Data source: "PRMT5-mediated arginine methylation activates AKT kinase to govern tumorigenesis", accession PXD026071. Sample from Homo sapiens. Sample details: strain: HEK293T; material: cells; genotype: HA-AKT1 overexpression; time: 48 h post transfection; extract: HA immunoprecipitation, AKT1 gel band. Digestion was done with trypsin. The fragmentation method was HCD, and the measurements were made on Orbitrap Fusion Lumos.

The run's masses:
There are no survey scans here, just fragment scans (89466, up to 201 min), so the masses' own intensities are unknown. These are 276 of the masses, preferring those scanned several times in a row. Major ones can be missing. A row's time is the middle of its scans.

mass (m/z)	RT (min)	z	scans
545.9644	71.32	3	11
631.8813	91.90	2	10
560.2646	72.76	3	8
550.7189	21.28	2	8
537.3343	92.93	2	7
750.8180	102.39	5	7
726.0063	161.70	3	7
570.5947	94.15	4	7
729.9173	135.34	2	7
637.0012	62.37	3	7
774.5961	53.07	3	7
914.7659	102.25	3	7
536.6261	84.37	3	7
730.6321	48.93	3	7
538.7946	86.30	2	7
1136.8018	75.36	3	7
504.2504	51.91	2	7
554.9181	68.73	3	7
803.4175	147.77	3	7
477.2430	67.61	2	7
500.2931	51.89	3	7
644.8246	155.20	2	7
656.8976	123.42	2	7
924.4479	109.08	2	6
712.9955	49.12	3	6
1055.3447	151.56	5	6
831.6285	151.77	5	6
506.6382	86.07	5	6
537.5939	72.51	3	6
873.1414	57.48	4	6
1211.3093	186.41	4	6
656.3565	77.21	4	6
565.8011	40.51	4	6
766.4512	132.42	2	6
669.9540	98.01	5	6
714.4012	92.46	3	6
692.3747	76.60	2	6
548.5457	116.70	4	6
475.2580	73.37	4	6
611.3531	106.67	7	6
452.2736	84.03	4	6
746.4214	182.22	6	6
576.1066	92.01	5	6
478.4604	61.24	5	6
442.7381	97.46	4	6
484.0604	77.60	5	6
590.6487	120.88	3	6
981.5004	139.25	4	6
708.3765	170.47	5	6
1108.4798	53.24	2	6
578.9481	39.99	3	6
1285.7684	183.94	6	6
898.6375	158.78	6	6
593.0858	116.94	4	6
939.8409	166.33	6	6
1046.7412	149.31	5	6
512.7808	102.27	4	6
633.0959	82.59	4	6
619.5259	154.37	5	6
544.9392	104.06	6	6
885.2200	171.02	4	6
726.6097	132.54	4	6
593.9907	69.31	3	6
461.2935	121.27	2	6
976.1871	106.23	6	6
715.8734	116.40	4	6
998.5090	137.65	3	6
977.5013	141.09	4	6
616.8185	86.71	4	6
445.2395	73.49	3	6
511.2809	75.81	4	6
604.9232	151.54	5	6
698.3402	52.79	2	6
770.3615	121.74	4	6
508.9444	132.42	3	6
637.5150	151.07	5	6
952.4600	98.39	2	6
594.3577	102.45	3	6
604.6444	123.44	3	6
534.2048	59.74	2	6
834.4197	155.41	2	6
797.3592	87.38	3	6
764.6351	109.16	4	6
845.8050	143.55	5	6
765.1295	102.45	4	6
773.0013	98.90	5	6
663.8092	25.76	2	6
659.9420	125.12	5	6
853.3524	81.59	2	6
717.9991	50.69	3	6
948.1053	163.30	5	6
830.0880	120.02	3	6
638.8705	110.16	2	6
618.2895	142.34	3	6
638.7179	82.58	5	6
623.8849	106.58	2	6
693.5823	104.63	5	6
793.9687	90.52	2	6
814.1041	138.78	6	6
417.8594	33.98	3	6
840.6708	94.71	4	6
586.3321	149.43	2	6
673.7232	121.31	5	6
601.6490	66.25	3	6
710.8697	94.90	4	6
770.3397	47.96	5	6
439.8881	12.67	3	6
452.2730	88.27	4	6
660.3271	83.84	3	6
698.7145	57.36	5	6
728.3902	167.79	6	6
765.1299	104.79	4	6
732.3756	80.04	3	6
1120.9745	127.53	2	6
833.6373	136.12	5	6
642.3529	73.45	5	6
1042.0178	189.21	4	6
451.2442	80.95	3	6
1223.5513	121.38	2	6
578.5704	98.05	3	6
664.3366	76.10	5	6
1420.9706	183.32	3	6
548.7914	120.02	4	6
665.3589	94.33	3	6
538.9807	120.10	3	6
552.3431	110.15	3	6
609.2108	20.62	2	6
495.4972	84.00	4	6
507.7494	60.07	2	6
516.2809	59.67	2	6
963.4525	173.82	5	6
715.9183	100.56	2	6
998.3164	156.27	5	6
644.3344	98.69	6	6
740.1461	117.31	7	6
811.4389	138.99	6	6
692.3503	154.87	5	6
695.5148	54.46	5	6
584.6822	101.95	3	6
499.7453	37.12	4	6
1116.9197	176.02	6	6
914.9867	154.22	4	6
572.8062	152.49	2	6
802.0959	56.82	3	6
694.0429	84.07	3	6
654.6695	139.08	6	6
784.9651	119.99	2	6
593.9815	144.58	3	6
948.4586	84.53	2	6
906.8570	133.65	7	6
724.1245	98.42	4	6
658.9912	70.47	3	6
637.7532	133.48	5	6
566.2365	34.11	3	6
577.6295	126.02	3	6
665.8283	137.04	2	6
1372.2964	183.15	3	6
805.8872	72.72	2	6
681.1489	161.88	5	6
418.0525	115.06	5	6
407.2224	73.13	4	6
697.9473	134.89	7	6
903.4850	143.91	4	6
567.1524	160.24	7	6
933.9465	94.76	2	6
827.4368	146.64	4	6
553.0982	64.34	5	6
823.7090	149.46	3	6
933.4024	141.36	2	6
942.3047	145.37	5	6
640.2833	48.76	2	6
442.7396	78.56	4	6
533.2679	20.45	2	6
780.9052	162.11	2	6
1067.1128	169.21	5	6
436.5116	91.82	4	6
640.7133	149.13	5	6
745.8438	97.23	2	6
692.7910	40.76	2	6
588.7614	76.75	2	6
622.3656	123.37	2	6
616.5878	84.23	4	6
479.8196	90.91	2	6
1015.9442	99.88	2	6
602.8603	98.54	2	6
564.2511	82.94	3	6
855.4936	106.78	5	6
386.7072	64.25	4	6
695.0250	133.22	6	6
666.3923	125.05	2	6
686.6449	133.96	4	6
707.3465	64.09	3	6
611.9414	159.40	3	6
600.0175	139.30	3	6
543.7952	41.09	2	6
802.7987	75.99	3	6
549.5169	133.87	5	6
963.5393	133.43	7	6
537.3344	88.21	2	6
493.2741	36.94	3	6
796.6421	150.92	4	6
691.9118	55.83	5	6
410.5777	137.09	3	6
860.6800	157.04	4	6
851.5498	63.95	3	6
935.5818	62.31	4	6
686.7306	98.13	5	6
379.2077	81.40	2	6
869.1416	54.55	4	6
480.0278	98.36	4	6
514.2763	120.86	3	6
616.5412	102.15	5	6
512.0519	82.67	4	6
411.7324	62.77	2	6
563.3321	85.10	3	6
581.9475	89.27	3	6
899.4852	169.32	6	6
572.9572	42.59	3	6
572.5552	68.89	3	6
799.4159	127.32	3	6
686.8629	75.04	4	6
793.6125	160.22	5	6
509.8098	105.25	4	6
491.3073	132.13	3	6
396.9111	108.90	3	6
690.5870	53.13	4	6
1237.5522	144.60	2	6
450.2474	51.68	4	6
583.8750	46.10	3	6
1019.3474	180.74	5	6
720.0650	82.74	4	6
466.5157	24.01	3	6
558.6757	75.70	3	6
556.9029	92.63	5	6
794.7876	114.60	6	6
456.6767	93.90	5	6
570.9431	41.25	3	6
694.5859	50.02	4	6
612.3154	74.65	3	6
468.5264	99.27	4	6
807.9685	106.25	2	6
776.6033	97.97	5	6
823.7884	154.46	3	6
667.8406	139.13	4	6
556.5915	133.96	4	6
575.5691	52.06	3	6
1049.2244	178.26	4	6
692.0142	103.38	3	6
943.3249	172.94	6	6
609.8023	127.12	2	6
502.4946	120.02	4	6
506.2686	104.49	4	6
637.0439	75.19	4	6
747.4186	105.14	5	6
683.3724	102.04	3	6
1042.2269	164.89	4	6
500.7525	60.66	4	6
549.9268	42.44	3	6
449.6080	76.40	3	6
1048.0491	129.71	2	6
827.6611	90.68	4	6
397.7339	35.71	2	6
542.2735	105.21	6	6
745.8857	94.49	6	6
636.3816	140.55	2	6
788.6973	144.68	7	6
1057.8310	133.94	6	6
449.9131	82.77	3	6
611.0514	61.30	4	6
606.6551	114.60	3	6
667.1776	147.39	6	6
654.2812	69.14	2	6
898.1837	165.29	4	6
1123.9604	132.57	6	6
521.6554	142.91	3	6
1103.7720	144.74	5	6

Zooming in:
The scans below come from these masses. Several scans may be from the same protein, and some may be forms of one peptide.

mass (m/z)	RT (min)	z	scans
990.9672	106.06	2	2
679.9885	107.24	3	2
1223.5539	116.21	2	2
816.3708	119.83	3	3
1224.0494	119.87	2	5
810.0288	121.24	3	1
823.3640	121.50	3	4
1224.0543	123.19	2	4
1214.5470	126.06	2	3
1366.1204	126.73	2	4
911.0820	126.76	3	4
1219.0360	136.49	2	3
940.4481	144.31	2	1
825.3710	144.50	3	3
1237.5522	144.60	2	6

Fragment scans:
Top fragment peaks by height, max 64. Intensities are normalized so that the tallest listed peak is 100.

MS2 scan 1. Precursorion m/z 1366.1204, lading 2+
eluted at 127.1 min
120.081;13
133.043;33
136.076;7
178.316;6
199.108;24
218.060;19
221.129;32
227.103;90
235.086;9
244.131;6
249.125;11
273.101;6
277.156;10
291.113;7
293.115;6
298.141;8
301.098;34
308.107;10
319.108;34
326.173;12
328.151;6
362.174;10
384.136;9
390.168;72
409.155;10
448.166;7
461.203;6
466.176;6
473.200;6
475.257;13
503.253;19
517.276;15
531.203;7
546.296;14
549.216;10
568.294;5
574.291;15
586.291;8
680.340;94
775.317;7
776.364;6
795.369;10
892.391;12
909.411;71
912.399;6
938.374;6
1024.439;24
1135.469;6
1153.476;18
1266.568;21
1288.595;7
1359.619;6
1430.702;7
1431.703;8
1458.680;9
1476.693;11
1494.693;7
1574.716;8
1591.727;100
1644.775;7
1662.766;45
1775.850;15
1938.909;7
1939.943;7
Peak identities: 120.081 [F immonium], 133.043 [C(cam) immonium], 136.076 [Y immonium], 199.108 [internal TP], 218.060 [internal C(cam)G], 221.129 [a2], 227.103 [internal PE], 249.125 [b2], 277.156 [internal YL], 293.115 [internal EY], 298.141 [internal APE], 301.098 [internal C(cam)GT-H2O], 308.107 [internal FC(cam)], 319.108 [internal C(cam)GT], 326.173 [internal PEV], 328.151 [internal TPE], 390.168 [internal PEY], 409.155 [b3], 448.166 [b4-H2O], 466.176 [b4], 503.253 [internal PEYL], 517.276 [y5], 549.216 [b5-H2O], 574.291 [internal PEYLA], 680.340 [y6], 775.317 [b7-H2O], 795.369 [y7], 892.391 [y8-NH3], 909.411 [y8], 938.374 [b8-H2O], 1024.439 [y9], 1135.469 [y10-H2O], 1153.476 [y10], 1266.568 [y11], 1494.693 [y13], 1574.716 [y14-NH3], 1591.727 [y14], 1644.775 [y15-H2O], 1662.766 [y15], 1775.850 [y16], 1938.909 [y17]
Possible peptides:
1) TFC(cam)GTPEYLAPEVLEDNDYGRAVD | 99%
Source protein: RAC-alpha serine/threonine-protein kinase (AKT1, P31749) (or a close relative)

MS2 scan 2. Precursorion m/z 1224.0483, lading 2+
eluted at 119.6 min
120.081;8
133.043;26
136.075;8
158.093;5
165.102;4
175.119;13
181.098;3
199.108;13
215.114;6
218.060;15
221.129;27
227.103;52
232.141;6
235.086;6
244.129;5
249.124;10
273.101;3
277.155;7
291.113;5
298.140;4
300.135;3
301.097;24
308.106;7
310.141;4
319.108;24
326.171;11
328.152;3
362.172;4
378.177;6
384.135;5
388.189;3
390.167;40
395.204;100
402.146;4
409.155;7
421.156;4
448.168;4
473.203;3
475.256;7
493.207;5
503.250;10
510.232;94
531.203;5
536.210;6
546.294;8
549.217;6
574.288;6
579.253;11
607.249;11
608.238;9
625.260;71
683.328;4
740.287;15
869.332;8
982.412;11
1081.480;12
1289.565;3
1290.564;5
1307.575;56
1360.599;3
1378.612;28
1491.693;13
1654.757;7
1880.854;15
Relative to scan 1, this peptide measures about 284.14 Da lighter. The peaks in common include scan 1's b2 and b3. Shifted by that mass: scan 1's y8 to 625.260 (y5 here), y9 to 740.287 (y6 here), y10 to 869.332 (y7 here), y11 to 982.412 (y8 here), y14 to 1307.575 (y11 here).
Peak identities: 120.081 [F immonium], 133.043 [C(cam) immonium], 136.075 [Y immonium], 158.093 [y1-NH3], 175.119 [y1], 181.098 [internal TP-H2O], 199.108 [internal TP], 215.114 [y2-NH3], 218.060 [internal C(cam)G], 221.129 [a2], 227.103 [internal PE], 232.141 [y2], 249.124 [b2], 277.155 [internal YL], 298.140 [internal APE], 301.097 [internal C(cam)GT-H2O], 308.106 [internal FC(cam)], 310.141 [internal TPE-H2O], 319.108 [internal C(cam)GT], 326.171 [internal PEV], 328.152 [internal TPE], 378.177 [y3-NH3], 390.167 [internal PEY], 395.204 [y3], 409.155 [b3], 448.168 [b4-H2O], 493.207 [y4-NH3], 503.250 [internal PEYL], 510.232 [y4], 549.217 [b5-H2O], 574.288 [internal PEYLA], 607.249 [y5-H2O], 625.260 [y5], 683.328 [internal PEVLED], 740.287 [y6], 869.332 [y7], 982.412 [y8], 1081.480 [y9], 1289.565 [y11-H2O], 1290.564 [y11-H2O isotope], 1307.575 [y11], 1360.599 [y12-H2O], 1378.612 [y12], 1491.693 [y13], 1654.757 [y14], 1880.854 [y16]
Possible peptides:
1) TFC(cam)GTPEYLAPEVLEDN(deam)DYGR | 99%
Source protein: RAC-alpha serine/threonine-protein kinase (AKT1, P31749) (or a close relative)

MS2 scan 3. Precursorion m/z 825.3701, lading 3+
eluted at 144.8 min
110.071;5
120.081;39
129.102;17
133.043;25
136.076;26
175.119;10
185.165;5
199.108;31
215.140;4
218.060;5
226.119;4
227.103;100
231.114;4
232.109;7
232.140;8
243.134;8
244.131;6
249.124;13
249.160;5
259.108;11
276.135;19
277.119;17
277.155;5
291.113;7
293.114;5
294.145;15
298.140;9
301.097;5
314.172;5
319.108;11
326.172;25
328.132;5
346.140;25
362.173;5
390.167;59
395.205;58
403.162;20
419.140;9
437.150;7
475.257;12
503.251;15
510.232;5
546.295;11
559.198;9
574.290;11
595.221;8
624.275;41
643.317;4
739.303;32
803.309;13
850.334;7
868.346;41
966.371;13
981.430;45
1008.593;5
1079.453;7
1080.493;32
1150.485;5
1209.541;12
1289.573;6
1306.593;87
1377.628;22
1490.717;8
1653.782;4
Against scan 2, this peptide measures about 27.01 Da heavier. Shared peaks include scan 2's y1, y2, y3 and y4.
Peak identities: 120.081 [F immonium], 133.043 [C(cam) immonium], 136.076 [Y immonium], 175.119 [y1], 199.108 [internal TP], 215.140 [internal LE-CO], 218.060 [internal C(cam)G], 227.103 [internal PE], 232.140 [y2], 243.134 [internal LE], 249.124 [a2], 249.160 [internal YL-CO], 259.108 [b2-H2O], 277.119 [b2], 277.155 [internal YL], 293.114 [internal EY], 298.140 [internal APE], 301.097 [internal C(cam)GT-H2O], 319.108 [internal C(cam)GT], 326.172 [internal PEV], 390.167 [internal PEY], 395.205 [y3], 419.140 [b3-H2O], 437.150 [b3], 503.251 [internal PEYL], 510.232 [y4], 574.290 [internal PEYLA], 595.221 [b5], 624.275 [y5], 739.303 [y6], 803.309 [b7-H2O], 850.334 [y7-H2O], 868.346 [y7], 966.371 [b8-H2O], 981.430 [y8], 1079.453 [b9-H2O], 1080.493 [y9], 1150.485 [b10-H2O], 1209.541 [y10], 1289.573 [y11-NH3], 1306.593 [y11], 1377.628 [y12], 1490.717 [y13], 1653.782 [y14]
Possible peptides:
1) (fo)-TFC(cam)GTPEYLAPEVLEDNDYGR | 65%
2) T(fo)FC(cam)GTPEYLAPEVLEDNDYGR | 20%
The peaks do not settle the modification site.
Source protein: RAC-alpha serine/threonine-protein kinase (AKT1, P31749) (or a close relative)

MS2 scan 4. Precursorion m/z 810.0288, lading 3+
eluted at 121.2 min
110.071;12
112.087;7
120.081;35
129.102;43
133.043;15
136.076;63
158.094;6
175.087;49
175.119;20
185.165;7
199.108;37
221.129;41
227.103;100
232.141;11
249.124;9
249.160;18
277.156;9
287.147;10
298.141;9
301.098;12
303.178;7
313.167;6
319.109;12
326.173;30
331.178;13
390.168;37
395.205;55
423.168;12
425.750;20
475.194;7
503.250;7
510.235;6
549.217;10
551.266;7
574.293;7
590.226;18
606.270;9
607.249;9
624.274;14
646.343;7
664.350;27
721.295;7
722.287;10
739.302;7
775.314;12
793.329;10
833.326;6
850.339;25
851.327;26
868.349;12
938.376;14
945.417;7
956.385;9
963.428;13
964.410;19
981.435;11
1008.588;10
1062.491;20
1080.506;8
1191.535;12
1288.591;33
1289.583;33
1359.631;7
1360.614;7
Peak identities: 112.087 [R-NH3 immonium], 120.081 [F immonium], 133.043 [C(cam) immonium], 136.076 [Y immonium], 158.094 [y1-NH3], 175.119 [y1], 221.129 [a2], 232.141 [y2], 249.124 [b2], 298.141 [internal APE], 301.098 [internal C(cam)GT-H2O], 319.109 [internal C(cam)GT], 326.173 [internal PEV], 390.168 [internal PEY], 395.205 [y3], 503.250 [internal PEYL], 510.235 [y4], 549.217 [b5-H2O], 574.293 [internal PEYLA], 606.270 [y5-H2O], 607.249 [y5-NH3], 624.274 [y5], 721.295 [y6], 775.314 [b7-H2O], 793.329 [b7], 850.339 [y7], 938.376 [b8-H2O], 945.417 [y8-H2O], 956.385 [b8], 963.428 [y8], 1062.491 [y9], 1191.535 [y10], 1288.591 [y11], 1289.583 [y11 isotope], 1359.631 [y12]
Possible peptides:
1) TFC(cam)GTPEYLAPEVLED(-h2o)NDYGR | 40%
2) TFC(cam)GTPEYLAPE(-h2o)VLEDNDYGR | 25%
3) TFC(cam)GTPEYLAPEVLE(-h2o)DNDYGR | 20%
The peaks do not settle the modification site.
Source protein: RAC-alpha serine/threonine-protein kinase (AKT1, P31749) (or a close relative)

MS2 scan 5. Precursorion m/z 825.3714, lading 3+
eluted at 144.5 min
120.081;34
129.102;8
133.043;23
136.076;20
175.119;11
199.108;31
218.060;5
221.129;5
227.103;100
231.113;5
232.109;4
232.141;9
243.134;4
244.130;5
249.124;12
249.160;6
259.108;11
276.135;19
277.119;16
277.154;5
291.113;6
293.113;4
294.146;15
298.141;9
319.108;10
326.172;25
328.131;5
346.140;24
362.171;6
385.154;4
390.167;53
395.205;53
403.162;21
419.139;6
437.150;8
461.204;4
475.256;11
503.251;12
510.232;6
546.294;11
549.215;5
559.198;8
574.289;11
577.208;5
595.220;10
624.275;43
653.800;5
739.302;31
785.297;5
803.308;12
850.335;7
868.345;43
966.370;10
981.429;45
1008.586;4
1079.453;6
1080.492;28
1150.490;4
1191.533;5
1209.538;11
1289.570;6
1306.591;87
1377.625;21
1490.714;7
Compared with scan 2, the neutral mass is about 27.01 Da heavier. Shared peaks include scan 2's y1, y2, y3 and y4.
Peak identities: 120.081 [F immonium], 133.043 [C(cam) immonium], 136.076 [Y immonium], 175.119 [y1], 199.108 [internal TP], 218.060 [internal C(cam)G], 227.103 [internal PE], 232.141 [y2], 243.134 [internal LE], 249.124 [a2], 249.160 [internal YL-CO], 259.108 [b2-H2O], 277.119 [b2], 277.154 [internal YL], 293.113 [internal EY], 298.141 [internal APE], 319.108 [internal C(cam)GT], 326.172 [internal PEV], 390.167 [internal PEY], 395.205 [y3], 419.139 [b3-H2O], 437.150 [b3], 503.251 [internal PEYL], 510.232 [y4], 574.289 [internal PEYLA], 577.208 [b5-H2O], 595.220 [b5], 624.275 [y5], 653.800 [y11++], 739.302 [y6], 803.308 [b7-H2O], 850.335 [y7-H2O], 868.345 [y7], 966.370 [b8-H2O], 981.429 [y8], 1079.453 [b9-H2O], 1080.492 [y9], 1150.490 [b10-H2O], 1191.533 [y10-H2O], 1209.538 [y10], 1289.570 [y11-NH3], 1306.591 [y11], 1377.625 [y12], 1490.714 [y13]
Possible peptides:
1) (fo)-TFC(cam)GTPEYLAPEVLEDNDYGR | 65%
2) T(fo)FC(cam)GTPEYLAPEVLEDNDYGR | 20%
The peaks do not settle the modification site.
Source protein: RAC-alpha serine/threonine-protein kinase (AKT1, P31749) (or a close relative)

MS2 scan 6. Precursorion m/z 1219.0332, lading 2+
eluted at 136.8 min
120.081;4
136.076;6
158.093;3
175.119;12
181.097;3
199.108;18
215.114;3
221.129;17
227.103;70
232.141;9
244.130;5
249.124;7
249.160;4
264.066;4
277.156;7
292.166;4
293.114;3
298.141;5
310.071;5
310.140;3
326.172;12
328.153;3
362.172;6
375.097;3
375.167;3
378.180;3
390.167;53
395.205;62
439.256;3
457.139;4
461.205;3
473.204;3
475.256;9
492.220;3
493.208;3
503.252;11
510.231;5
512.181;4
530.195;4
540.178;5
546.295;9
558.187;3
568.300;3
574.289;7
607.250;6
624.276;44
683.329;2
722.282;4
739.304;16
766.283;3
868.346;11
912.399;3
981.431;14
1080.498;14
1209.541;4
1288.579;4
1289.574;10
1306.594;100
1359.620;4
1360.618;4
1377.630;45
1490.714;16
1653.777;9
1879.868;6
Compared with scan 2, the neutral mass is about 10.03 Da lighter. Recurring here: that scan's b2, y1, y2, y3 and y4.
Peak identities: 120.081 [F immonium], 136.076 [Y immonium], 158.093 [y1-NH3], 175.119 [y1], 181.097 [internal TP-H2O], 199.108 [internal TP], 215.114 [y2-NH3], 221.129 [a2], 227.103 [internal PE], 232.141 [y2], 249.124 [b2], 249.160 [internal YL-CO], 277.156 [internal YL], 293.114 [internal EY], 298.141 [internal APE], 310.071 [internal C(triox)GT], 310.140 [internal TPE-H2O], 326.172 [internal PEV], 328.153 [internal TPE], 378.180 [y3-NH3], 390.167 [internal PEY], 395.205 [y3], 439.256 [internal PEVL], 457.139 [b4], 492.220 [y4-H2O], 493.208 [y4-NH3], 503.252 [internal PEYL], 510.231 [y4], 530.195 [a5], 540.178 [b5-H2O], 558.187 [b5], 568.300 [internal PEVLE], 574.289 [internal PEYLA], 607.250 [y5-NH3], 624.276 [y5], 683.329 [internal PEVLED], 722.282 [y6-NH3], 739.304 [y6], 868.346 [y7], 981.431 [y8], 1080.498 [y9], 1209.541 [y10], 1288.579 [y11-H2O], 1289.574 [y11-NH3], 1306.594 [y11], 1359.620 [y12-H2O], 1360.618 [y12-H2O isotope], 1377.630 [y12], 1490.714 [y13], 1653.777 [y14], 1879.868 [y16]
Possible peptides:
1) TFC(triox)GTPEYLAPEVLEDNDYGR | 90%
Source protein: RAC-alpha serine/threonine-protein kinase (AKT1, P31749) (or a close relative)

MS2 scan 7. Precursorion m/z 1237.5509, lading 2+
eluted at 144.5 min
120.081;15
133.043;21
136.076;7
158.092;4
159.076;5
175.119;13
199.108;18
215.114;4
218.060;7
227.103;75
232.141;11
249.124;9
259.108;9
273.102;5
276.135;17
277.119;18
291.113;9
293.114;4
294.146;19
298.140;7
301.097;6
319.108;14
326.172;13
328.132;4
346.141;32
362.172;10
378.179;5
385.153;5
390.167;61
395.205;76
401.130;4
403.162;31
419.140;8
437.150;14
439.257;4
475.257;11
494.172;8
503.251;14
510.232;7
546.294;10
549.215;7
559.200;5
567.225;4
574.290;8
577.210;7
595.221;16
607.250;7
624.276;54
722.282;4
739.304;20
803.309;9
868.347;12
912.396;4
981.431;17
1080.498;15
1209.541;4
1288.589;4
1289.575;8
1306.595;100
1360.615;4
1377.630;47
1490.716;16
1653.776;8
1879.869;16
Against scan 2, the neutral mass is about 27.01 Da heavier. Shared peaks include that scan's y1, y2, y3 and y4.
Peak identities: 120.081 [F immonium], 133.043 [C(cam) immonium], 136.076 [Y immonium], 158.092 [y1-NH3], 159.076 [internal GT], 175.119 [y1], 199.108 [internal TP], 215.114 [y2-NH3], 218.060 [internal C(cam)G], 227.103 [internal PE], 232.141 [y2], 249.124 [a2], 259.108 [b2-H2O], 277.119 [b2], 293.114 [internal EY], 298.140 [internal APE], 301.097 [internal C(cam)GT-H2O], 319.108 [internal C(cam)GT], 326.172 [internal PEV], 378.179 [y3-NH3], 390.167 [internal PEY], 395.205 [y3], 419.140 [b3-H2O], 437.150 [b3], 439.257 [internal PEVL], 494.172 [b4], 503.251 [internal PEYL], 510.232 [y4], 567.225 [a5], 574.290 [internal PEYLA], 577.210 [b5-H2O], 595.221 [b5], 607.250 [y5-NH3], 624.276 [y5], 722.282 [y6-NH3], 739.304 [y6], 803.309 [b7-H2O], 868.347 [y7], 981.431 [y8], 1080.498 [y9], 1209.541 [y10], 1288.589 [y11-H2O], 1289.575 [y11-NH3], 1306.595 [y11], 1360.615 [y12-NH3], 1377.630 [y12], 1490.716 [y13], 1653.776 [y14], 1879.869 [y16]
Possible peptides:
1) (fo)-TFC(cam)GTPEYLAPEVLEDNDYGR | 85%
Source protein: RAC-alpha serine/threonine-protein kinase (AKT1, P31749) (or a close relative)

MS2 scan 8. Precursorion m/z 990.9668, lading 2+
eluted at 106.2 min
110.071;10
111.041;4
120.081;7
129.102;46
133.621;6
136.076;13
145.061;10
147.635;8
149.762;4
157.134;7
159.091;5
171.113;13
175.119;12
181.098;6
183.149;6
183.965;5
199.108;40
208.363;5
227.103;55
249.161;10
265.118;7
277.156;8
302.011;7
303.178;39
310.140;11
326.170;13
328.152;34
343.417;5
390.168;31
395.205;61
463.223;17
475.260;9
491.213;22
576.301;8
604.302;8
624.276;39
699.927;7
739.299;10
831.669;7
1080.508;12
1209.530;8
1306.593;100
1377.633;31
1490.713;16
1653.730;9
Compared with scan 6, the neutral mass is about 456.13 Da lighter. Shared peaks include that scan's y3, y5, y6, y9, y10, y11, y12 and y13.
Peak identities: 136.076 [Y immonium], 171.113 [a2], 175.119 [y1], 181.098 [b2-H2O], 199.108 [b2], 227.103 [internal PE], 249.161 [internal YL-CO], 277.156 [internal YL], 310.140 [b3-H2O], 326.170 [internal PEV], 328.152 [b3], 390.168 [internal PEY], 395.205 [y3], 463.223 [a4], 491.213 [b4], 576.301 [a5], 604.302 [b5], 624.276 [y5], 739.299 [y6], 1080.508 [y9], 1209.530 [y10], 1306.593 [y11], 1377.633 [y12], 1490.713 [y13]
Possible peptides:
1) TPEYLAPEVLEDNDYGR | 99%
Source protein: RAC-alpha serine/threonine-protein kinase (AKT1, P31749) (or a close relative)

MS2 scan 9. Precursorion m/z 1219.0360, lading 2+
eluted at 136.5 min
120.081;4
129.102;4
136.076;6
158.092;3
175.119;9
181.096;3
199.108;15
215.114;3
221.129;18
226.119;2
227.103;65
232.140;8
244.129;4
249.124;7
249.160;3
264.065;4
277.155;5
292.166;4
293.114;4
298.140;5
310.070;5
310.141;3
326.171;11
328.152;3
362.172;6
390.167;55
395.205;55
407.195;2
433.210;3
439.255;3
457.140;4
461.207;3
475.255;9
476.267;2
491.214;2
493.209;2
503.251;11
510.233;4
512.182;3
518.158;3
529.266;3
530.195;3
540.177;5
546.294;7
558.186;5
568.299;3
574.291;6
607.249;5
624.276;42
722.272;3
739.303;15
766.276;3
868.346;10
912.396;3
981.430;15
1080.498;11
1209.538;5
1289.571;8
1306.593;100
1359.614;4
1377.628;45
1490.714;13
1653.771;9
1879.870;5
The same precursor as scan 6 and at about the same time. The peaks in common include that scan's y8, y9, y10, y11, y12, y13, y14 and y16.
Peak identities: 120.081 [F immonium], 136.076 [Y immonium], 158.092 [y1-NH3], 175.119 [y1], 181.096 [internal TP-H2O], 199.108 [internal TP], 215.114 [y2-NH3], 221.129 [a2], 227.103 [internal PE], 232.140 [y2], 249.124 [b2], 249.160 [internal YL-CO], 277.155 [internal YL], 293.114 [internal EY], 298.140 [internal APE], 310.070 [internal C(triox)GT], 310.141 [internal TPE-H2O], 326.171 [internal PEV], 328.152 [internal TPE], 390.167 [internal PEY], 395.205 [y3], 439.255 [internal PEVL], 457.140 [b4], 491.214 [internal TPEY], 493.209 [y4-NH3], 503.251 [internal PEYL], 510.233 [y4], 530.195 [a5], 540.177 [b5-H2O], 558.186 [b5], 568.299 [internal PEVLE], 574.291 [internal PEYLA], 607.249 [y5-NH3], 624.276 [y5], 722.272 [y6-NH3], 739.303 [y6], 766.276 [b7-H2O], 868.346 [y7], 981.430 [y8], 1080.498 [y9], 1209.538 [y10], 1289.571 [y11-NH3], 1306.593 [y11], 1359.614 [y12-H2O], 1377.628 [y12], 1490.714 [y13], 1653.771 [y14], 1879.870 [y16]
Possible peptides:
1) TFC(triox)GTPEYLAPEVLEDNDYGR | 90%
Source protein: RAC-alpha serine/threonine-protein kinase (AKT1, P31749) (or a close relative)

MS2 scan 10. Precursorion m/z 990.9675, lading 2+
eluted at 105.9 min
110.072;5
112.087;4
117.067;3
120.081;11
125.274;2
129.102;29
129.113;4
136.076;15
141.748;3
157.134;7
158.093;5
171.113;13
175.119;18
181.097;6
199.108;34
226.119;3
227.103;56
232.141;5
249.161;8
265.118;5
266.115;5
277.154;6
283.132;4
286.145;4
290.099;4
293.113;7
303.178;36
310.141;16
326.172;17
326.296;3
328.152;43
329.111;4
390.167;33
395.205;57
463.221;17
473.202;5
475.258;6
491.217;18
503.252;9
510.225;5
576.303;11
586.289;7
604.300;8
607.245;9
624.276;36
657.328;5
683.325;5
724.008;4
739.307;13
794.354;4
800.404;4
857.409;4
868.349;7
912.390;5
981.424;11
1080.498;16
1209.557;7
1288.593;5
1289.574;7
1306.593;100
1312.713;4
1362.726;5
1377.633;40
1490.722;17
The same precursor as scan 8 and at about the same time. Shared peaks include that scan's y3, y5, y6, y9, y10, y11, y12 and y13.
Peak identities: 112.087 [R-NH3 immonium], 129.113 [R immonium], 136.076 [Y immonium], 158.093 [y1-NH3], 171.113 [a2], 175.119 [y1], 181.097 [b2-H2O], 199.108 [b2], 227.103 [internal PE], 232.141 [y2], 249.161 [internal YL-CO], 265.118 [internal EY-CO], 277.154 [internal YL], 293.113 [internal EY], 310.141 [b3-H2O], 326.172 [internal PEV], 328.152 [b3], 390.167 [internal PEY], 395.205 [y3], 463.221 [a4], 473.202 [b4-H2O], 491.217 [b4], 503.252 [internal PEYL], 510.225 [y4], 576.303 [a5], 586.289 [b5-H2O], 604.300 [b5], 607.245 [y5-NH3], 624.276 [y5], 657.328 [b6-H2O], 683.325 [internal PEVLED], 739.307 [y6], 868.349 [y7], 981.424 [y8], 1080.498 [y9], 1209.557 [y10], 1288.593 [y11-H2O], 1289.574 [y11-NH3], 1306.593 [y11], 1377.633 [y12], 1490.722 [y13]
Possible peptides:
1) TPEYLAPEVLEDNDYGR | 99%
Source protein: RAC-alpha serine/threonine-protein kinase (AKT1, P31749) (or a close relative)

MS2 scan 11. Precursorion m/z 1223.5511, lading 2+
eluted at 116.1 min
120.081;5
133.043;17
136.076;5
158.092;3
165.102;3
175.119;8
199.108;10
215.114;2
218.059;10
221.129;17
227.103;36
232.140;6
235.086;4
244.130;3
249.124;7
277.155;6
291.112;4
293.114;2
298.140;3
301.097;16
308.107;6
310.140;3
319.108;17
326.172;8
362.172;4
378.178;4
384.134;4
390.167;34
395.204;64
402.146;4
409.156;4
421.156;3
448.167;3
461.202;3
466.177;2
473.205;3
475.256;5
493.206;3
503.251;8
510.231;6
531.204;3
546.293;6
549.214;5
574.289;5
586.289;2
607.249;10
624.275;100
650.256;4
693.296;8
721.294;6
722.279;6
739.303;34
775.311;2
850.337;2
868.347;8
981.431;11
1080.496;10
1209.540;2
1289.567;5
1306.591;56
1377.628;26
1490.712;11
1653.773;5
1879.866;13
Against scan 2, the neutral mass is about 0.99 Da lighter. The peaks in common include scan 2's b2, b3, y1, y2, y3 and y4. Moved by the same mass: scan 2's y5 to 624.275, y6 to 739.303, y7 to 868.347, y8 to 981.431, y9 to 1080.496.
Peak identities: 120.081 [F immonium], 133.043 [C(cam) immonium], 136.076 [Y immonium], 158.092 [y1-NH3], 175.119 [y1], 199.108 [internal TP], 215.114 [y2-NH3], 218.059 [internal C(cam)G], 221.129 [a2], 227.103 [internal PE], 232.140 [y2], 249.124 [b2], 277.155 [internal YL], 293.114 [internal EY], 298.140 [internal APE], 301.097 [internal C(cam)GT-H2O], 308.107 [internal FC(cam)], 319.108 [internal C(cam)GT], 326.172 [internal PEV], 378.178 [y3-NH3], 390.167 [internal PEY], 395.204 [y3], 409.156 [b3], 448.167 [b4-H2O], 466.177 [b4], 493.206 [y4-NH3], 503.251 [internal PEYL], 510.231 [y4], 549.214 [b5-H2O], 574.289 [internal PEYLA], 607.249 [y5-NH3], 624.275 [y5], 721.294 [y6-H2O], 722.279 [y6-NH3], 739.303 [y6], 775.311 [b7-H2O], 850.337 [y7-H2O], 868.347 [y7], 981.431 [y8], 1080.496 [y9], 1209.540 [y10], 1289.567 [y11-NH3], 1306.591 [y11], 1377.628 [y12], 1490.712 [y13], 1653.773 [y14], 1879.866 [y16]
Possible peptides:
1) TFC(cam)GTPEYLAPEVLEDNDYGR | 99%
Source protein: RAC-alpha serine/threonine-protein kinase (AKT1, P31749) (or a close relative)

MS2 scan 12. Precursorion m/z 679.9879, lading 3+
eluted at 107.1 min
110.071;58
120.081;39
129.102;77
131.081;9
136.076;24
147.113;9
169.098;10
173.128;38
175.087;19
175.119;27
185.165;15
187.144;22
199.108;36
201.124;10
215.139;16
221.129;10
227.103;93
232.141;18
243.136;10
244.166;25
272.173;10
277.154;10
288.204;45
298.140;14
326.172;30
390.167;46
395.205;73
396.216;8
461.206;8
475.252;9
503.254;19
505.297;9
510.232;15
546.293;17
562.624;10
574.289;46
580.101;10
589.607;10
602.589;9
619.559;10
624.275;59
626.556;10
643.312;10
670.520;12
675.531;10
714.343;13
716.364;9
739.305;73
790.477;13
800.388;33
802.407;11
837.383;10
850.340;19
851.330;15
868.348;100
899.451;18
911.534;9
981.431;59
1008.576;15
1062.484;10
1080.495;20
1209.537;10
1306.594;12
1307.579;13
Relative to scan 10, the neutral mass is about 57.02 Da heavier. Recurring here: scan 10's y4, y5, y6, y7, y8, y9, y10 and y11.
Peak identities: 131.081 [a2], 136.076 [Y immonium], 175.119 [y1], 232.141 [y2], 298.140 [internal APE], 326.172 [internal PEV], 390.167 [internal PEY], 395.205 [y3], 503.254 [internal PEYL], 510.232 [y4], 574.289 [internal PEYLA], 624.275 [y5], 643.312 [b6-H2O], 714.343 [b7-H2O], 739.305 [y6], 850.340 [y7-H2O], 868.348 [y7], 981.431 [y8], 1062.484 [y9-H2O], 1080.495 [y9], 1209.537 [y10], 1306.594 [y11]
Possible peptides:
1) GTPEYLAPEVLEDNDYGR | 99%
Source protein: RAC-alpha serine/threonine-protein kinase (AKT1, P31749) (or a close relative)

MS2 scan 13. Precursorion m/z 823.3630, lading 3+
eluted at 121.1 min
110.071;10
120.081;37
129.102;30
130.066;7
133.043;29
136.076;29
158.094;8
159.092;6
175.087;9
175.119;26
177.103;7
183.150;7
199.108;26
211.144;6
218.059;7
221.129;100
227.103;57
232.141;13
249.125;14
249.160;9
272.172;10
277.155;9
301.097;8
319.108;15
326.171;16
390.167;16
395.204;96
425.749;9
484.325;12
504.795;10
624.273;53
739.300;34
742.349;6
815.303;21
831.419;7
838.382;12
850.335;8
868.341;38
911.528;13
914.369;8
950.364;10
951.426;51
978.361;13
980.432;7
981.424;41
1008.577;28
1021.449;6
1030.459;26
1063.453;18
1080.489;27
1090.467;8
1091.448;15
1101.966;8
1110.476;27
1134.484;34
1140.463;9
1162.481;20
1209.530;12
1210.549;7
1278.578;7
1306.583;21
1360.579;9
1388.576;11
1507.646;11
Against scan 11, the neutral mass is about 21.98 Da heavier. Shared peaks include that scan's y3, y5, y6, y7, y8, y9, y10 and y11.
Peak identities: 120.081 [F immonium], 133.043 [C(cam) immonium], 136.076 [Y immonium], 158.094 [y1-NH3], 175.119 [y1], 199.108 [internal TP], 218.059 [internal C(cam)G], 221.129 [a2], 227.103 [internal PE], 232.141 [y2], 249.125 [b2], 249.160 [internal YL-CO], 277.155 [internal YL], 301.097 [internal C(cam)GT-H2O], 319.108 [internal C(cam)GT], 326.171 [internal PEV], 395.204 [y3], 624.273 [y5], 739.300 [y6], 815.303 [b7], 850.335 [y7-H2O], 868.341 [y7], 950.364 [a8], 951.426 [y16++], 978.361 [b8], 981.424 [y8], 1021.449 [y18-H2O++], 1030.459 [y18++], 1063.453 [y9-NH3], 1080.489 [y9], 1091.448 [b9], 1101.966 [y19-NH3++], 1110.476 [y19++], 1134.484 [a10], 1162.481 [b10], 1209.530 [y10], 1306.583 [y11], 1360.579 [y12-NH3], 1388.576 [b12]
Possible peptides:
1) TFC(cam)GTPEYLAPEVLEDNDYGR with a sodium ion in place of a proton (+21.982 Da) (unlocalised) | 90%
Source protein: RAC-alpha serine/threonine-protein kinase (AKT1, P31749) (or a close relative)

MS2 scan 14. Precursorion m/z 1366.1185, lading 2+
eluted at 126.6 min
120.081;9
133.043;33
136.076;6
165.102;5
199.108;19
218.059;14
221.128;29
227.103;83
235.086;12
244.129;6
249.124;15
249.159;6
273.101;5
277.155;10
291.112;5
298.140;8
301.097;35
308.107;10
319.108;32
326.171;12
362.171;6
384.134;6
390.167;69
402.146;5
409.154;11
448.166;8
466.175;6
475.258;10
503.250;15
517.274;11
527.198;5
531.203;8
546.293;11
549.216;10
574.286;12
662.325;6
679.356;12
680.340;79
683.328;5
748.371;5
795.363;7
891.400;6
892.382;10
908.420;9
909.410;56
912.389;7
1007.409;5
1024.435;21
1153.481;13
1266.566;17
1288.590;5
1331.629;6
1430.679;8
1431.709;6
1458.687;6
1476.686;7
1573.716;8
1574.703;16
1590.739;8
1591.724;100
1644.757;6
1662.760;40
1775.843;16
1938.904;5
The same precursor as scan 1. Recurring here: that scan's y8, y9, y10, y11, y14, y15, y16 and y17.
Peak identities: 120.081 [F immonium], 133.043 [C(cam) immonium], 136.076 [Y immonium], 199.108 [internal TP], 218.059 [internal C(cam)G], 221.128 [a2], 227.103 [internal PE], 249.124 [b2], 249.159 [internal YL-CO], 277.155 [internal YL], 298.140 [internal APE], 301.097 [internal C(cam)GT-H2O], 308.107 [internal FC(cam)], 319.108 [internal C(cam)GT], 326.171 [internal PEV], 390.167 [internal PEY], 409.154 [b3], 448.166 [b4-H2O], 466.175 [b4], 503.250 [internal PEYL], 517.274 [y5], 549.216 [b5-H2O], 574.286 [internal PEYLA], 662.325 [y6-H2O], 680.340 [y6], 683.328 [internal PEVLED], 795.363 [y7], 891.400 [y8-H2O], 892.382 [y8-NH3], 909.410 [y8], 1007.409 [y9-NH3], 1024.435 [y9], 1153.481 [y10], 1266.566 [y11], 1573.716 [y14-H2O], 1574.703 [y14-NH3], 1591.724 [y14], 1644.757 [y15-H2O], 1662.760 [y15], 1775.843 [y16], 1938.904 [y17]
Possible peptides:
1) TFC(cam)GTPEYLAPEVLEDNDYGRAVD | 99%
Source protein: RAC-alpha serine/threonine-protein kinase (AKT1, P31749) (or a close relative)

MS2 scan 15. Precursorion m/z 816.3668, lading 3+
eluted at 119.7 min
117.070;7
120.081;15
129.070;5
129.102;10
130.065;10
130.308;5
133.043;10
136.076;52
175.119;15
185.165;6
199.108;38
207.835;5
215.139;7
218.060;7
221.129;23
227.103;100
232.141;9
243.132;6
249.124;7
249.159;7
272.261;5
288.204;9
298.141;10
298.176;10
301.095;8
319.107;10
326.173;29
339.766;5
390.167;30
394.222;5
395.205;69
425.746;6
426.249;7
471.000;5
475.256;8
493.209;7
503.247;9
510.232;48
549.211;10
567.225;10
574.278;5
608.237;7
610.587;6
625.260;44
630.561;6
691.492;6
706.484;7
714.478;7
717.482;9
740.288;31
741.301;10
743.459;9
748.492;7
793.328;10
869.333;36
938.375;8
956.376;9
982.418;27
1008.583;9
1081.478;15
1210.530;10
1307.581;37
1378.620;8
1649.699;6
Same neutral mass as scan 2, in a different charge state and at about the same time. The peaks in common include that scan's y4, y5, y6, y7, y8, y9, y11 and y12.
Peak identities: 120.081 [F immonium], 133.043 [C(cam) immonium], 136.076 [Y immonium], 175.119 [y1], 199.108 [internal TP], 218.060 [internal C(cam)G], 221.129 [a2], 227.103 [internal PE], 232.141 [y2], 249.124 [b2], 298.141 [internal APE], 301.095 [internal C(cam)GT-H2O], 319.107 [internal C(cam)GT], 326.173 [internal PEV], 390.167 [internal PEY], 395.205 [y3], 493.209 [y4-NH3], 510.232 [y4], 549.211 [b5-H2O], 567.225 [b5], 608.237 [y5-NH3], 625.260 [y5], 740.288 [y6], 793.328 [b7], 869.333 [y7], 938.375 [b8-H2O], 956.376 [b8], 982.418 [y8], 1081.478 [y9], 1210.530 [y10], 1307.581 [y11], 1378.620 [y12]
Possible peptides:
1) TFC(cam)GTPEYLAPEVLEDN(deam)DYGR | 99%
Source protein: RAC-alpha serine/threonine-protein kinase (AKT1, P31749) (or a close relative)

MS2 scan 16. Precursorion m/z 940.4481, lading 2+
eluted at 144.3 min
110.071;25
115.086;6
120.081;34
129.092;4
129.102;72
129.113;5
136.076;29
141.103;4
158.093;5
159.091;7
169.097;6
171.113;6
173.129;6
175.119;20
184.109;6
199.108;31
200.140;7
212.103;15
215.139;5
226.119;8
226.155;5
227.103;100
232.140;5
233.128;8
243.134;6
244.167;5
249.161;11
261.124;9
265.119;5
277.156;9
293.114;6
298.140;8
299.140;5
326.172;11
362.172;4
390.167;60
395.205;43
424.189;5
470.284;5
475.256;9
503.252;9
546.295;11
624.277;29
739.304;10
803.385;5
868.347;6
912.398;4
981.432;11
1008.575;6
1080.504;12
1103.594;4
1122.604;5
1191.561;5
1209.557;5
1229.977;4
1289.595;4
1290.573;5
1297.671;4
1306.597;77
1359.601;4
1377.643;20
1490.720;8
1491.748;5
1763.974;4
Compared with scan 8, the neutral mass is about 101.04 Da lighter. Recurring here: scan 8's y1, y3, y5, y6, y9, y11, y12 and y13. Moved by the same mass: scan 8's b4 to 390.167 (b3 here), b5 to 503.252 (b4 here).
Peak identities: 129.113 [R immonium], 136.076 [Y immonium], 141.103 [internal AP-CO], 158.093 [y1-NH3], 169.097 [internal AP], 175.119 [y1], 199.108 [a2], 215.139 [internal LE-CO], 227.103 [b2], 232.140 [y2], 243.134 [internal LE], 249.161 [internal YL-CO], 265.119 [internal EY-CO], 277.156 [internal YL], 293.114 [internal EY], 298.140 [internal APE], 326.172 [internal PEV], 362.172 [a3], 390.167 [b3], 395.205 [y3], 475.256 [a4], 503.252 [b4], 624.277 [y5], 739.304 [y6], 868.347 [y7], 981.432 [y8], 1080.504 [y9], 1306.597 [y11], 1377.643 [y12], 1490.720 [y13]
Possible peptides:
1) PEYLAPEVLEDNDYGR | 99%
Source protein: RAC-alpha serine/threonine-protein kinase (AKT1, P31749) (or a close relative)

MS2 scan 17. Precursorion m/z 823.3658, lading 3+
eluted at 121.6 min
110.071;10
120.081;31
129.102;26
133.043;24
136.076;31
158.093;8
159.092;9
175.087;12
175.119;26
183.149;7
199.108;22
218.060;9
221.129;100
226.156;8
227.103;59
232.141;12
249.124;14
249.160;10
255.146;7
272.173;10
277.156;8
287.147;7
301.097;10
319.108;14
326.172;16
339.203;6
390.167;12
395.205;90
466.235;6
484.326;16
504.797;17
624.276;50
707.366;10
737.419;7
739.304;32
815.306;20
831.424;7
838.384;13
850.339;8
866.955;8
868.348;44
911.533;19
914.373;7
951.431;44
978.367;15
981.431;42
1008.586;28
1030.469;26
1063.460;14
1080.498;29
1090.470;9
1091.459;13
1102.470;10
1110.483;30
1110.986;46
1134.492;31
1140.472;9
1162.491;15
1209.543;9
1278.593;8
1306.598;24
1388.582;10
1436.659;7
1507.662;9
The same precursor as scan 13. The peaks in common include scan 13's y7, y8, y9, y10, y11, y16++, y18++ and y19++.
Peak identities: 120.081 [F immonium], 133.043 [C(cam) immonium], 136.076 [Y immonium], 158.093 [y1-NH3], 175.119 [y1], 199.108 [internal TP], 218.060 [internal C(cam)G], 221.129 [a2], 227.103 [internal PE], 232.141 [y2], 249.124 [b2], 249.160 [internal YL-CO], 277.156 [internal YL], 301.097 [internal C(cam)GT-H2O], 319.108 [internal C(cam)GT], 326.172 [internal PEV], 395.205 [y3], 624.276 [y5], 739.304 [y6], 815.306 [b7], 850.339 [y7-H2O], 868.348 [y7], 951.431 [y16++], 978.367 [b8], 981.431 [y8], 1030.469 [y18++], 1063.460 [a9], 1080.498 [y9], 1091.459 [b9], 1110.483 [y19++], 1110.986 [y19++ isotope], 1134.492 [a10], 1162.491 [b10], 1209.543 [y10], 1306.598 [y11], 1388.582 [b12]
Possible peptides:
1) TFC(cam)GTPEYLAPEVLEDNDYGR plus a sodium ion in place of a proton (+21.982 Da), site not determined | 90%
Source protein: RAC-alpha serine/threonine-protein kinase (AKT1, P31749) (or a close relative)

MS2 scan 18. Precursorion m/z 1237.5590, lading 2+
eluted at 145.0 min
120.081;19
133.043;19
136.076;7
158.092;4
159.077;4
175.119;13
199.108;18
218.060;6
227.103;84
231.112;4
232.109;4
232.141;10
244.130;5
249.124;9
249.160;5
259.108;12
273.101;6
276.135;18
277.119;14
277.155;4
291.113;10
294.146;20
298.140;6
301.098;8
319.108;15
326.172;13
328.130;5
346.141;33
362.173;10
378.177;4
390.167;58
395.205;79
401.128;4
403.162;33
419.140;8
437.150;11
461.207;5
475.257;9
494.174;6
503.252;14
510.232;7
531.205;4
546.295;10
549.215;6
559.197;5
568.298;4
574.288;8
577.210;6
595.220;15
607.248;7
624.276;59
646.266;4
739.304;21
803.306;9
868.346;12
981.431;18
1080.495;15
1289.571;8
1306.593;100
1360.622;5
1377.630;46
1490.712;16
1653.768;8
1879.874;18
Same precursor as scan 7. The peaks in common include that scan's y7, y8, y9, y11, y12, y13, y14 and y16.
Peak identities: 120.081 [F immonium], 133.043 [C(cam) immonium], 136.076 [Y immonium], 158.092 [y1-NH3], 159.077 [internal GT], 175.119 [y1], 199.108 [internal TP], 218.060 [internal C(cam)G], 227.103 [internal PE], 232.141 [y2], 249.124 [a2], 249.160 [internal YL-CO], 259.108 [b2-H2O], 277.119 [b2], 277.155 [internal YL], 298.140 [internal APE], 301.098 [internal C(cam)GT-H2O], 319.108 [internal C(cam)GT], 326.172 [internal PEV], 378.177 [y3-NH3], 390.167 [internal PEY], 395.205 [y3], 419.140 [b3-H2O], 437.150 [b3], 494.174 [b4], 503.252 [internal PEYL], 510.232 [y4], 568.298 [internal PEVLE], 574.288 [internal PEYLA], 577.210 [b5-H2O], 595.220 [b5], 607.248 [y5-NH3], 624.276 [y5], 739.304 [y6], 803.306 [b7-H2O], 868.346 [y7], 981.431 [y8], 1080.495 [y9], 1289.571 [y11-NH3], 1306.593 [y11], 1377.630 [y12], 1490.712 [y13], 1653.768 [y14], 1879.874 [y16]
Possible peptides:
1) (fo)-TFC(cam)GTPEYLAPEVLEDNDYGR | 75%
2) T(fo)FC(cam)GTPEYLAPEVLEDNDYGR | 15%
The peaks do not settle the modification site.
Source protein: RAC-alpha serine/threonine-protein kinase (AKT1, P31749) (or a close relative)

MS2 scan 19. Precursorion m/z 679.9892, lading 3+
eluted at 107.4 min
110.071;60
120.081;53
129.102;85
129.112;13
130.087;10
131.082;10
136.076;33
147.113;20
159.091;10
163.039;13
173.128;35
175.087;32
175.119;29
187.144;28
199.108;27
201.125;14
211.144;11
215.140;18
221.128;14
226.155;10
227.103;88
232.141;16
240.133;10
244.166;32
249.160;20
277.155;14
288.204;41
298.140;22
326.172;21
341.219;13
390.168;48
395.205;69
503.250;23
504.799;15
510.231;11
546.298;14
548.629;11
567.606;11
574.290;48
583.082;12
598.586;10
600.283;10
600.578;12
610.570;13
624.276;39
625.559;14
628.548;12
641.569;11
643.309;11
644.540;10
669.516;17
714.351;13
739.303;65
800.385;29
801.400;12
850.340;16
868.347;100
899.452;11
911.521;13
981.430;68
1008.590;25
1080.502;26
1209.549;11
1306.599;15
Same precursor as scan 12 and at about the same time. The peaks in common include scan 12's y4, y5, y6, y7, y8, y9, y10 and y11.
Peak identities: 129.112 [R immonium], 131.082 [a2], 136.076 [Y immonium], 175.119 [y1], 232.141 [y2], 298.140 [internal APE], 326.172 [internal PEV], 390.168 [internal PEY], 395.205 [y3], 503.250 [internal PEYL], 510.231 [y4], 574.290 [internal PEYLA], 624.276 [y5], 643.309 [b6-H2O], 714.351 [b7-H2O], 739.303 [y6], 850.340 [y7-H2O], 868.347 [y7], 981.430 [y8], 1080.502 [y9], 1209.549 [y10], 1306.599 [y11]
Possible peptides:
1) GTPEYLAPEVLEDNDYGR | 99%
Source protein: RAC-alpha serine/threonine-protein kinase (AKT1, P31749) (or a close relative)

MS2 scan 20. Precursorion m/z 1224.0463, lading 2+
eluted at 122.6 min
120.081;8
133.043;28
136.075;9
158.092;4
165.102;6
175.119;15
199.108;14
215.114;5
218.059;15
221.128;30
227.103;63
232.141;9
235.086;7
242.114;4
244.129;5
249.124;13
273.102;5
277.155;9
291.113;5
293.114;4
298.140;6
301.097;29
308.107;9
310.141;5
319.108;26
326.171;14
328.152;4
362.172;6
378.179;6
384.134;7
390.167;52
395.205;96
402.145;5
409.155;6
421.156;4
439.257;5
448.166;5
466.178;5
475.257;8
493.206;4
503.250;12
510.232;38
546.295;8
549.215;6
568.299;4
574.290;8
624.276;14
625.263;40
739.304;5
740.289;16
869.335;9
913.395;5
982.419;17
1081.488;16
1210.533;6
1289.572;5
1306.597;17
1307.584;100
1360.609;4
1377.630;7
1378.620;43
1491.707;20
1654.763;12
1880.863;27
Same neutral mass as scan 15, at another charge, but 3 min later. The peaks in common include that scan's y5, y6, y7, y8, y9, y10, y11 and y12.
Peak identities: 120.081 [F immonium], 133.043 [C(cam) immonium], 136.075 [Y immonium], 158.092 [y1-NH3], 175.119 [y1], 199.108 [internal TP], 215.114 [y2-NH3], 218.059 [internal C(cam)G], 221.128 [a2], 227.103 [internal PE], 232.141 [y2], 249.124 [b2], 277.155 [internal YL], 293.114 [internal EY], 298.140 [internal APE], 301.097 [internal C(cam)GT-H2O], 308.107 [internal FC(cam)], 310.141 [internal TPE-H2O], 319.108 [internal C(cam)GT], 326.171 [internal PEV], 328.152 [internal TPE], 378.179 [y3-NH3], 390.167 [internal PEY], 395.205 [y3], 409.155 [b3], 439.257 [internal PEVL], 448.166 [b4-H2O], 466.178 [b4], 493.206 [y4-NH3], 503.250 [internal PEYL], 510.232 [y4], 549.215 [b5-H2O], 568.299 [internal PEVLE], 574.290 [internal PEYLA], 625.263 [y5], 740.289 [y6], 869.335 [y7], 982.419 [y8], 1081.488 [y9], 1210.533 [y10], 1289.572 [y11-H2O], 1307.584 [y11], 1360.609 [y12-H2O], 1378.620 [y12], 1491.707 [y13], 1654.763 [y14], 1880.863 [y16]
Possible peptides:
1) TFC(cam)GTPEYLAPEVLEDN(deam)DYGR | 98%
Source protein: RAC-alpha serine/threonine-protein kinase (AKT1, P31749) (or a close relative)

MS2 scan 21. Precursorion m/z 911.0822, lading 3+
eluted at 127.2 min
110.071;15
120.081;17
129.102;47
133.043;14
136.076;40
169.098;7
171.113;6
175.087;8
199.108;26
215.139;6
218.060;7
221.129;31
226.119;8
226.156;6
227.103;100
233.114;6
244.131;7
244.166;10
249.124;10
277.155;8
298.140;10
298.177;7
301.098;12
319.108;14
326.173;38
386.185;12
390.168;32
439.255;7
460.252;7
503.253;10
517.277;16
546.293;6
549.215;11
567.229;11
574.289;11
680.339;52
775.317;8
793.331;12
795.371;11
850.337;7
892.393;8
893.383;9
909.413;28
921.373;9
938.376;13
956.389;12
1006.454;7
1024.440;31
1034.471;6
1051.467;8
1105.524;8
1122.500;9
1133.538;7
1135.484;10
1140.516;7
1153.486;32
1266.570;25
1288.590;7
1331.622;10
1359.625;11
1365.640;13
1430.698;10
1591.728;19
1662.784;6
The same neutral mass as scan 1, at another charge and at about the same time. The peaks in common include scan 1's y6, y7, y8, y9, y10, y11, y14 and y15.
Peak identities: 120.081 [F immonium], 133.043 [C(cam) immonium], 136.076 [Y immonium], 169.098 [internal AP], 171.113 [internal AV], 199.108 [internal TP], 218.060 [internal C(cam)G], 221.129 [a2], 227.103 [internal PE], 233.114 [y2], 249.124 [b2], 277.155 [internal YL], 298.140 [internal APE], 301.098 [internal C(cam)GT-H2O], 319.108 [internal C(cam)GT], 326.173 [internal PEV], 390.168 [internal PEY], 439.255 [internal PEVL], 460.252 [y4], 503.253 [internal PEYL], 517.277 [y5], 549.215 [b5-H2O], 567.229 [b5], 574.289 [internal PEYLA], 680.339 [y6], 775.317 [b7-H2O], 793.331 [b7], 795.371 [y7], 892.393 [y8-NH3], 909.413 [y8], 938.376 [b8-H2O], 956.389 [b8], 1024.440 [y9], 1034.471 [y18++], 1051.467 [b9-H2O], 1122.500 [b10-H2O], 1133.538 [y20++], 1135.484 [y10-H2O], 1140.516 [b10], 1153.486 [y10], 1266.570 [y11], 1365.640 [y12], 1591.728 [y14], 1662.784 [y15]
Possible peptides:
1) TFC(cam)GTPEYLAPEVLEDNDYGRAVD | 99%
Source protein: RAC-alpha serine/threonine-protein kinase (AKT1, P31749) (or a close relative)

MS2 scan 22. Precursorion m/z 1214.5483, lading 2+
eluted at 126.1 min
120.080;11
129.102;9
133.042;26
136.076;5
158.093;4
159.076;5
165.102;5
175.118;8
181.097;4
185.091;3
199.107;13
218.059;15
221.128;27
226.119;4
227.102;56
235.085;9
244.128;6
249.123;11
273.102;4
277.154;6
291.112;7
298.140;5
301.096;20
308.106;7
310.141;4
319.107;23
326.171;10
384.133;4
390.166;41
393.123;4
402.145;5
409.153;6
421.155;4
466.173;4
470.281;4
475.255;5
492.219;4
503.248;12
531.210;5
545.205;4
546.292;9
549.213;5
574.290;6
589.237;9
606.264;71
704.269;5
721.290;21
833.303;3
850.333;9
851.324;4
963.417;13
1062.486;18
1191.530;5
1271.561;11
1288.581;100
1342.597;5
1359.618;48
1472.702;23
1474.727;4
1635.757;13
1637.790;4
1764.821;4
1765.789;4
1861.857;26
Relative to scan 11, this peptide measures about 18.01 Da lighter. The peaks in common include that scan's b2, b3, b4 and y1. Shifted by that mass: scan 11's y4 to 492.219, y5 to 606.264, y6 to 721.290, y7 to 850.333, y8 to 963.417.
Peak identities: 120.080 [F immonium], 133.042 [C(cam) immonium], 136.076 [Y immonium], 158.093 [y1-NH3], 159.076 [internal GT], 175.118 [y1], 181.097 [internal TP-H2O], 199.107 [internal TP], 218.059 [internal C(cam)G], 221.128 [a2], 227.102 [internal PE], 249.123 [b2], 277.154 [internal YL], 298.140 [internal APE], 301.096 [internal C(cam)GT-H2O], 308.106 [internal FC(cam)], 319.107 [internal C(cam)GT], 326.171 [internal PEV], 390.166 [internal PEY], 409.153 [b3], 466.173 [b4], 492.219 [y4], 503.248 [internal PEYL], 549.213 [b5-H2O], 574.290 [internal PEYLA], 589.237 [y5-NH3], 606.264 [y5], 704.269 [y6-NH3], 721.290 [y6], 833.303 [y7-NH3], 850.333 [y7], 963.417 [y8], 1062.486 [y9], 1191.530 [y10], 1271.561 [y11-NH3], 1288.581 [y11], 1342.597 [y12-NH3], 1359.618 [y12], 1472.702 [y13], 1635.757 [y14], 1764.821 [y15], 1861.857 [y16]
Possible peptides:
1) TFC(cam)GTPEYLAPEVLEDND(-h2o)YGR | 85%
Source protein: RAC-alpha serine/threonine-protein kinase (AKT1, P31749) (or a close relative)

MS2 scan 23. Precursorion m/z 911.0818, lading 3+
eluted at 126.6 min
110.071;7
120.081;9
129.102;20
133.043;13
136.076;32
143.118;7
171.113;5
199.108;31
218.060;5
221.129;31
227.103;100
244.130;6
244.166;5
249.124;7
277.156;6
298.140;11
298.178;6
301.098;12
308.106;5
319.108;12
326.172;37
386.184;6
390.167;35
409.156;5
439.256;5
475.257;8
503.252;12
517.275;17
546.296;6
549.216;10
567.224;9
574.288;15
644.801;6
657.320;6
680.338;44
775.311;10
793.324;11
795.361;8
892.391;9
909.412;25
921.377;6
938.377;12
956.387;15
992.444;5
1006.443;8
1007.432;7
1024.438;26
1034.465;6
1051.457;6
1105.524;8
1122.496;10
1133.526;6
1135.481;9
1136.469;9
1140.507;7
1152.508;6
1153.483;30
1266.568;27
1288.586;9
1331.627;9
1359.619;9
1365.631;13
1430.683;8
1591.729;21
The same neutral mass as scan 14, at another charge and at about the same time. The peaks in common include scan 14's y5, y6, y7, y8, y9, y10, y11 and y14.
Peak identities: 120.081 [F immonium], 133.043 [C(cam) immonium], 136.076 [Y immonium], 143.118 [internal AV-CO], 171.113 [internal AV], 199.108 [internal TP], 218.060 [internal C(cam)G], 221.129 [a2], 227.103 [internal PE], 249.124 [b2], 277.156 [internal YL], 298.140 [internal APE], 301.098 [internal C(cam)GT-H2O], 308.106 [internal FC(cam)], 319.108 [internal C(cam)GT], 326.172 [internal PEV], 390.167 [internal PEY], 409.156 [b3], 439.256 [internal PEVL], 503.252 [internal PEYL], 517.275 [y5], 549.216 [b5-H2O], 567.224 [b5], 574.288 [internal PEYLA], 680.338 [y6], 775.311 [b7-H2O], 793.324 [b7], 795.361 [y7], 892.391 [y8-NH3], 909.412 [y8], 938.377 [b8-H2O], 956.387 [b8], 1024.438 [y9], 1051.457 [b9-H2O], 1122.496 [b10-H2O], 1133.526 [y20++], 1135.481 [y10-H2O], 1140.507 [b10], 1153.483 [y10], 1266.568 [y11], 1365.631 [y12], 1591.729 [y14]
Possible peptides:
1) TFC(cam)GTPEYLAPEVLEDNDYGRAVD | 99%
Source protein: RAC-alpha serine/threonine-protein kinase (AKT1, P31749) (or a close relative)

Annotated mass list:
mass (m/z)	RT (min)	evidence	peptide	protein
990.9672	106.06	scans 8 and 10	TPEYLAPEVLEDNDYGR	AKT1 (or a close relative)
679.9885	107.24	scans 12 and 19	GTPEYLAPEVLEDNDYGR	AKT1 (or a close relative)
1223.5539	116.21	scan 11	TFC(cam)GTPEYLAPEVLEDNDYGR	AKT1 (or a close relative)
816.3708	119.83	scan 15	TFC(cam)GTPEYLAPEVLEDN(deam)DYGR	AKT1 (or a close relative)
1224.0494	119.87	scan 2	TFC(cam)GTPEYLAPEVLEDN(deam)DYGR	AKT1 (or a close relative)
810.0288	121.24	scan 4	TFC(cam)GTPEYLAPEVLED(-h2o)NDYGR (site uncertain)	AKT1 (or a close relative)
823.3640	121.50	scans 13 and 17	TFC(cam)GTPEYLAPEVLEDNDYGR and a sodium ion in place of a proton (+21.982 Da), position not fixed by the fragments	AKT1 (or a close relative)
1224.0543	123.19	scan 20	TFC(cam)GTPEYLAPEVLEDN(deam)DYGR	AKT1 (or a close relative)
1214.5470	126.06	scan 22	TFC(cam)GTPEYLAPEVLEDND(-h2o)YGR	AKT1 (or a close relative)
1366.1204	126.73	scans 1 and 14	TFC(cam)GTPEYLAPEVLEDNDYGRAVD	AKT1 (or a close relative)
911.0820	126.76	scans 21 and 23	TFC(cam)GTPEYLAPEVLEDNDYGRAVD	AKT1 (or a close relative)
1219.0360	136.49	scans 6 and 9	TFC(triox)GTPEYLAPEVLEDNDYGR	AKT1 (or a close relative)
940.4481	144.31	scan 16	PEYLAPEVLEDNDYGR	AKT1 (or a close relative)
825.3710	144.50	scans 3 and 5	(fo)-TFC(cam)GTPEYLAPEVLEDNDYGR (site uncertain)	AKT1 (or a close relative)
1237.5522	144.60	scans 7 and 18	(fo)-TFC(cam)GTPEYLAPEVLEDNDYGR	AKT1 (or a close relative)

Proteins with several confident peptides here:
- Scans 1, 2, 3, 4, 5, 6, 7, 8, 9, 10, 11, 12, 13, 14, 15, 16, 17, 18, 19, 20, 21, 22 and 23: 5 peptides of RAC-alpha serine/threonine-protein kinase (AKT1, P31749). These scans cover residues 308-331 of its 480 residues. Each could also come from a close relative.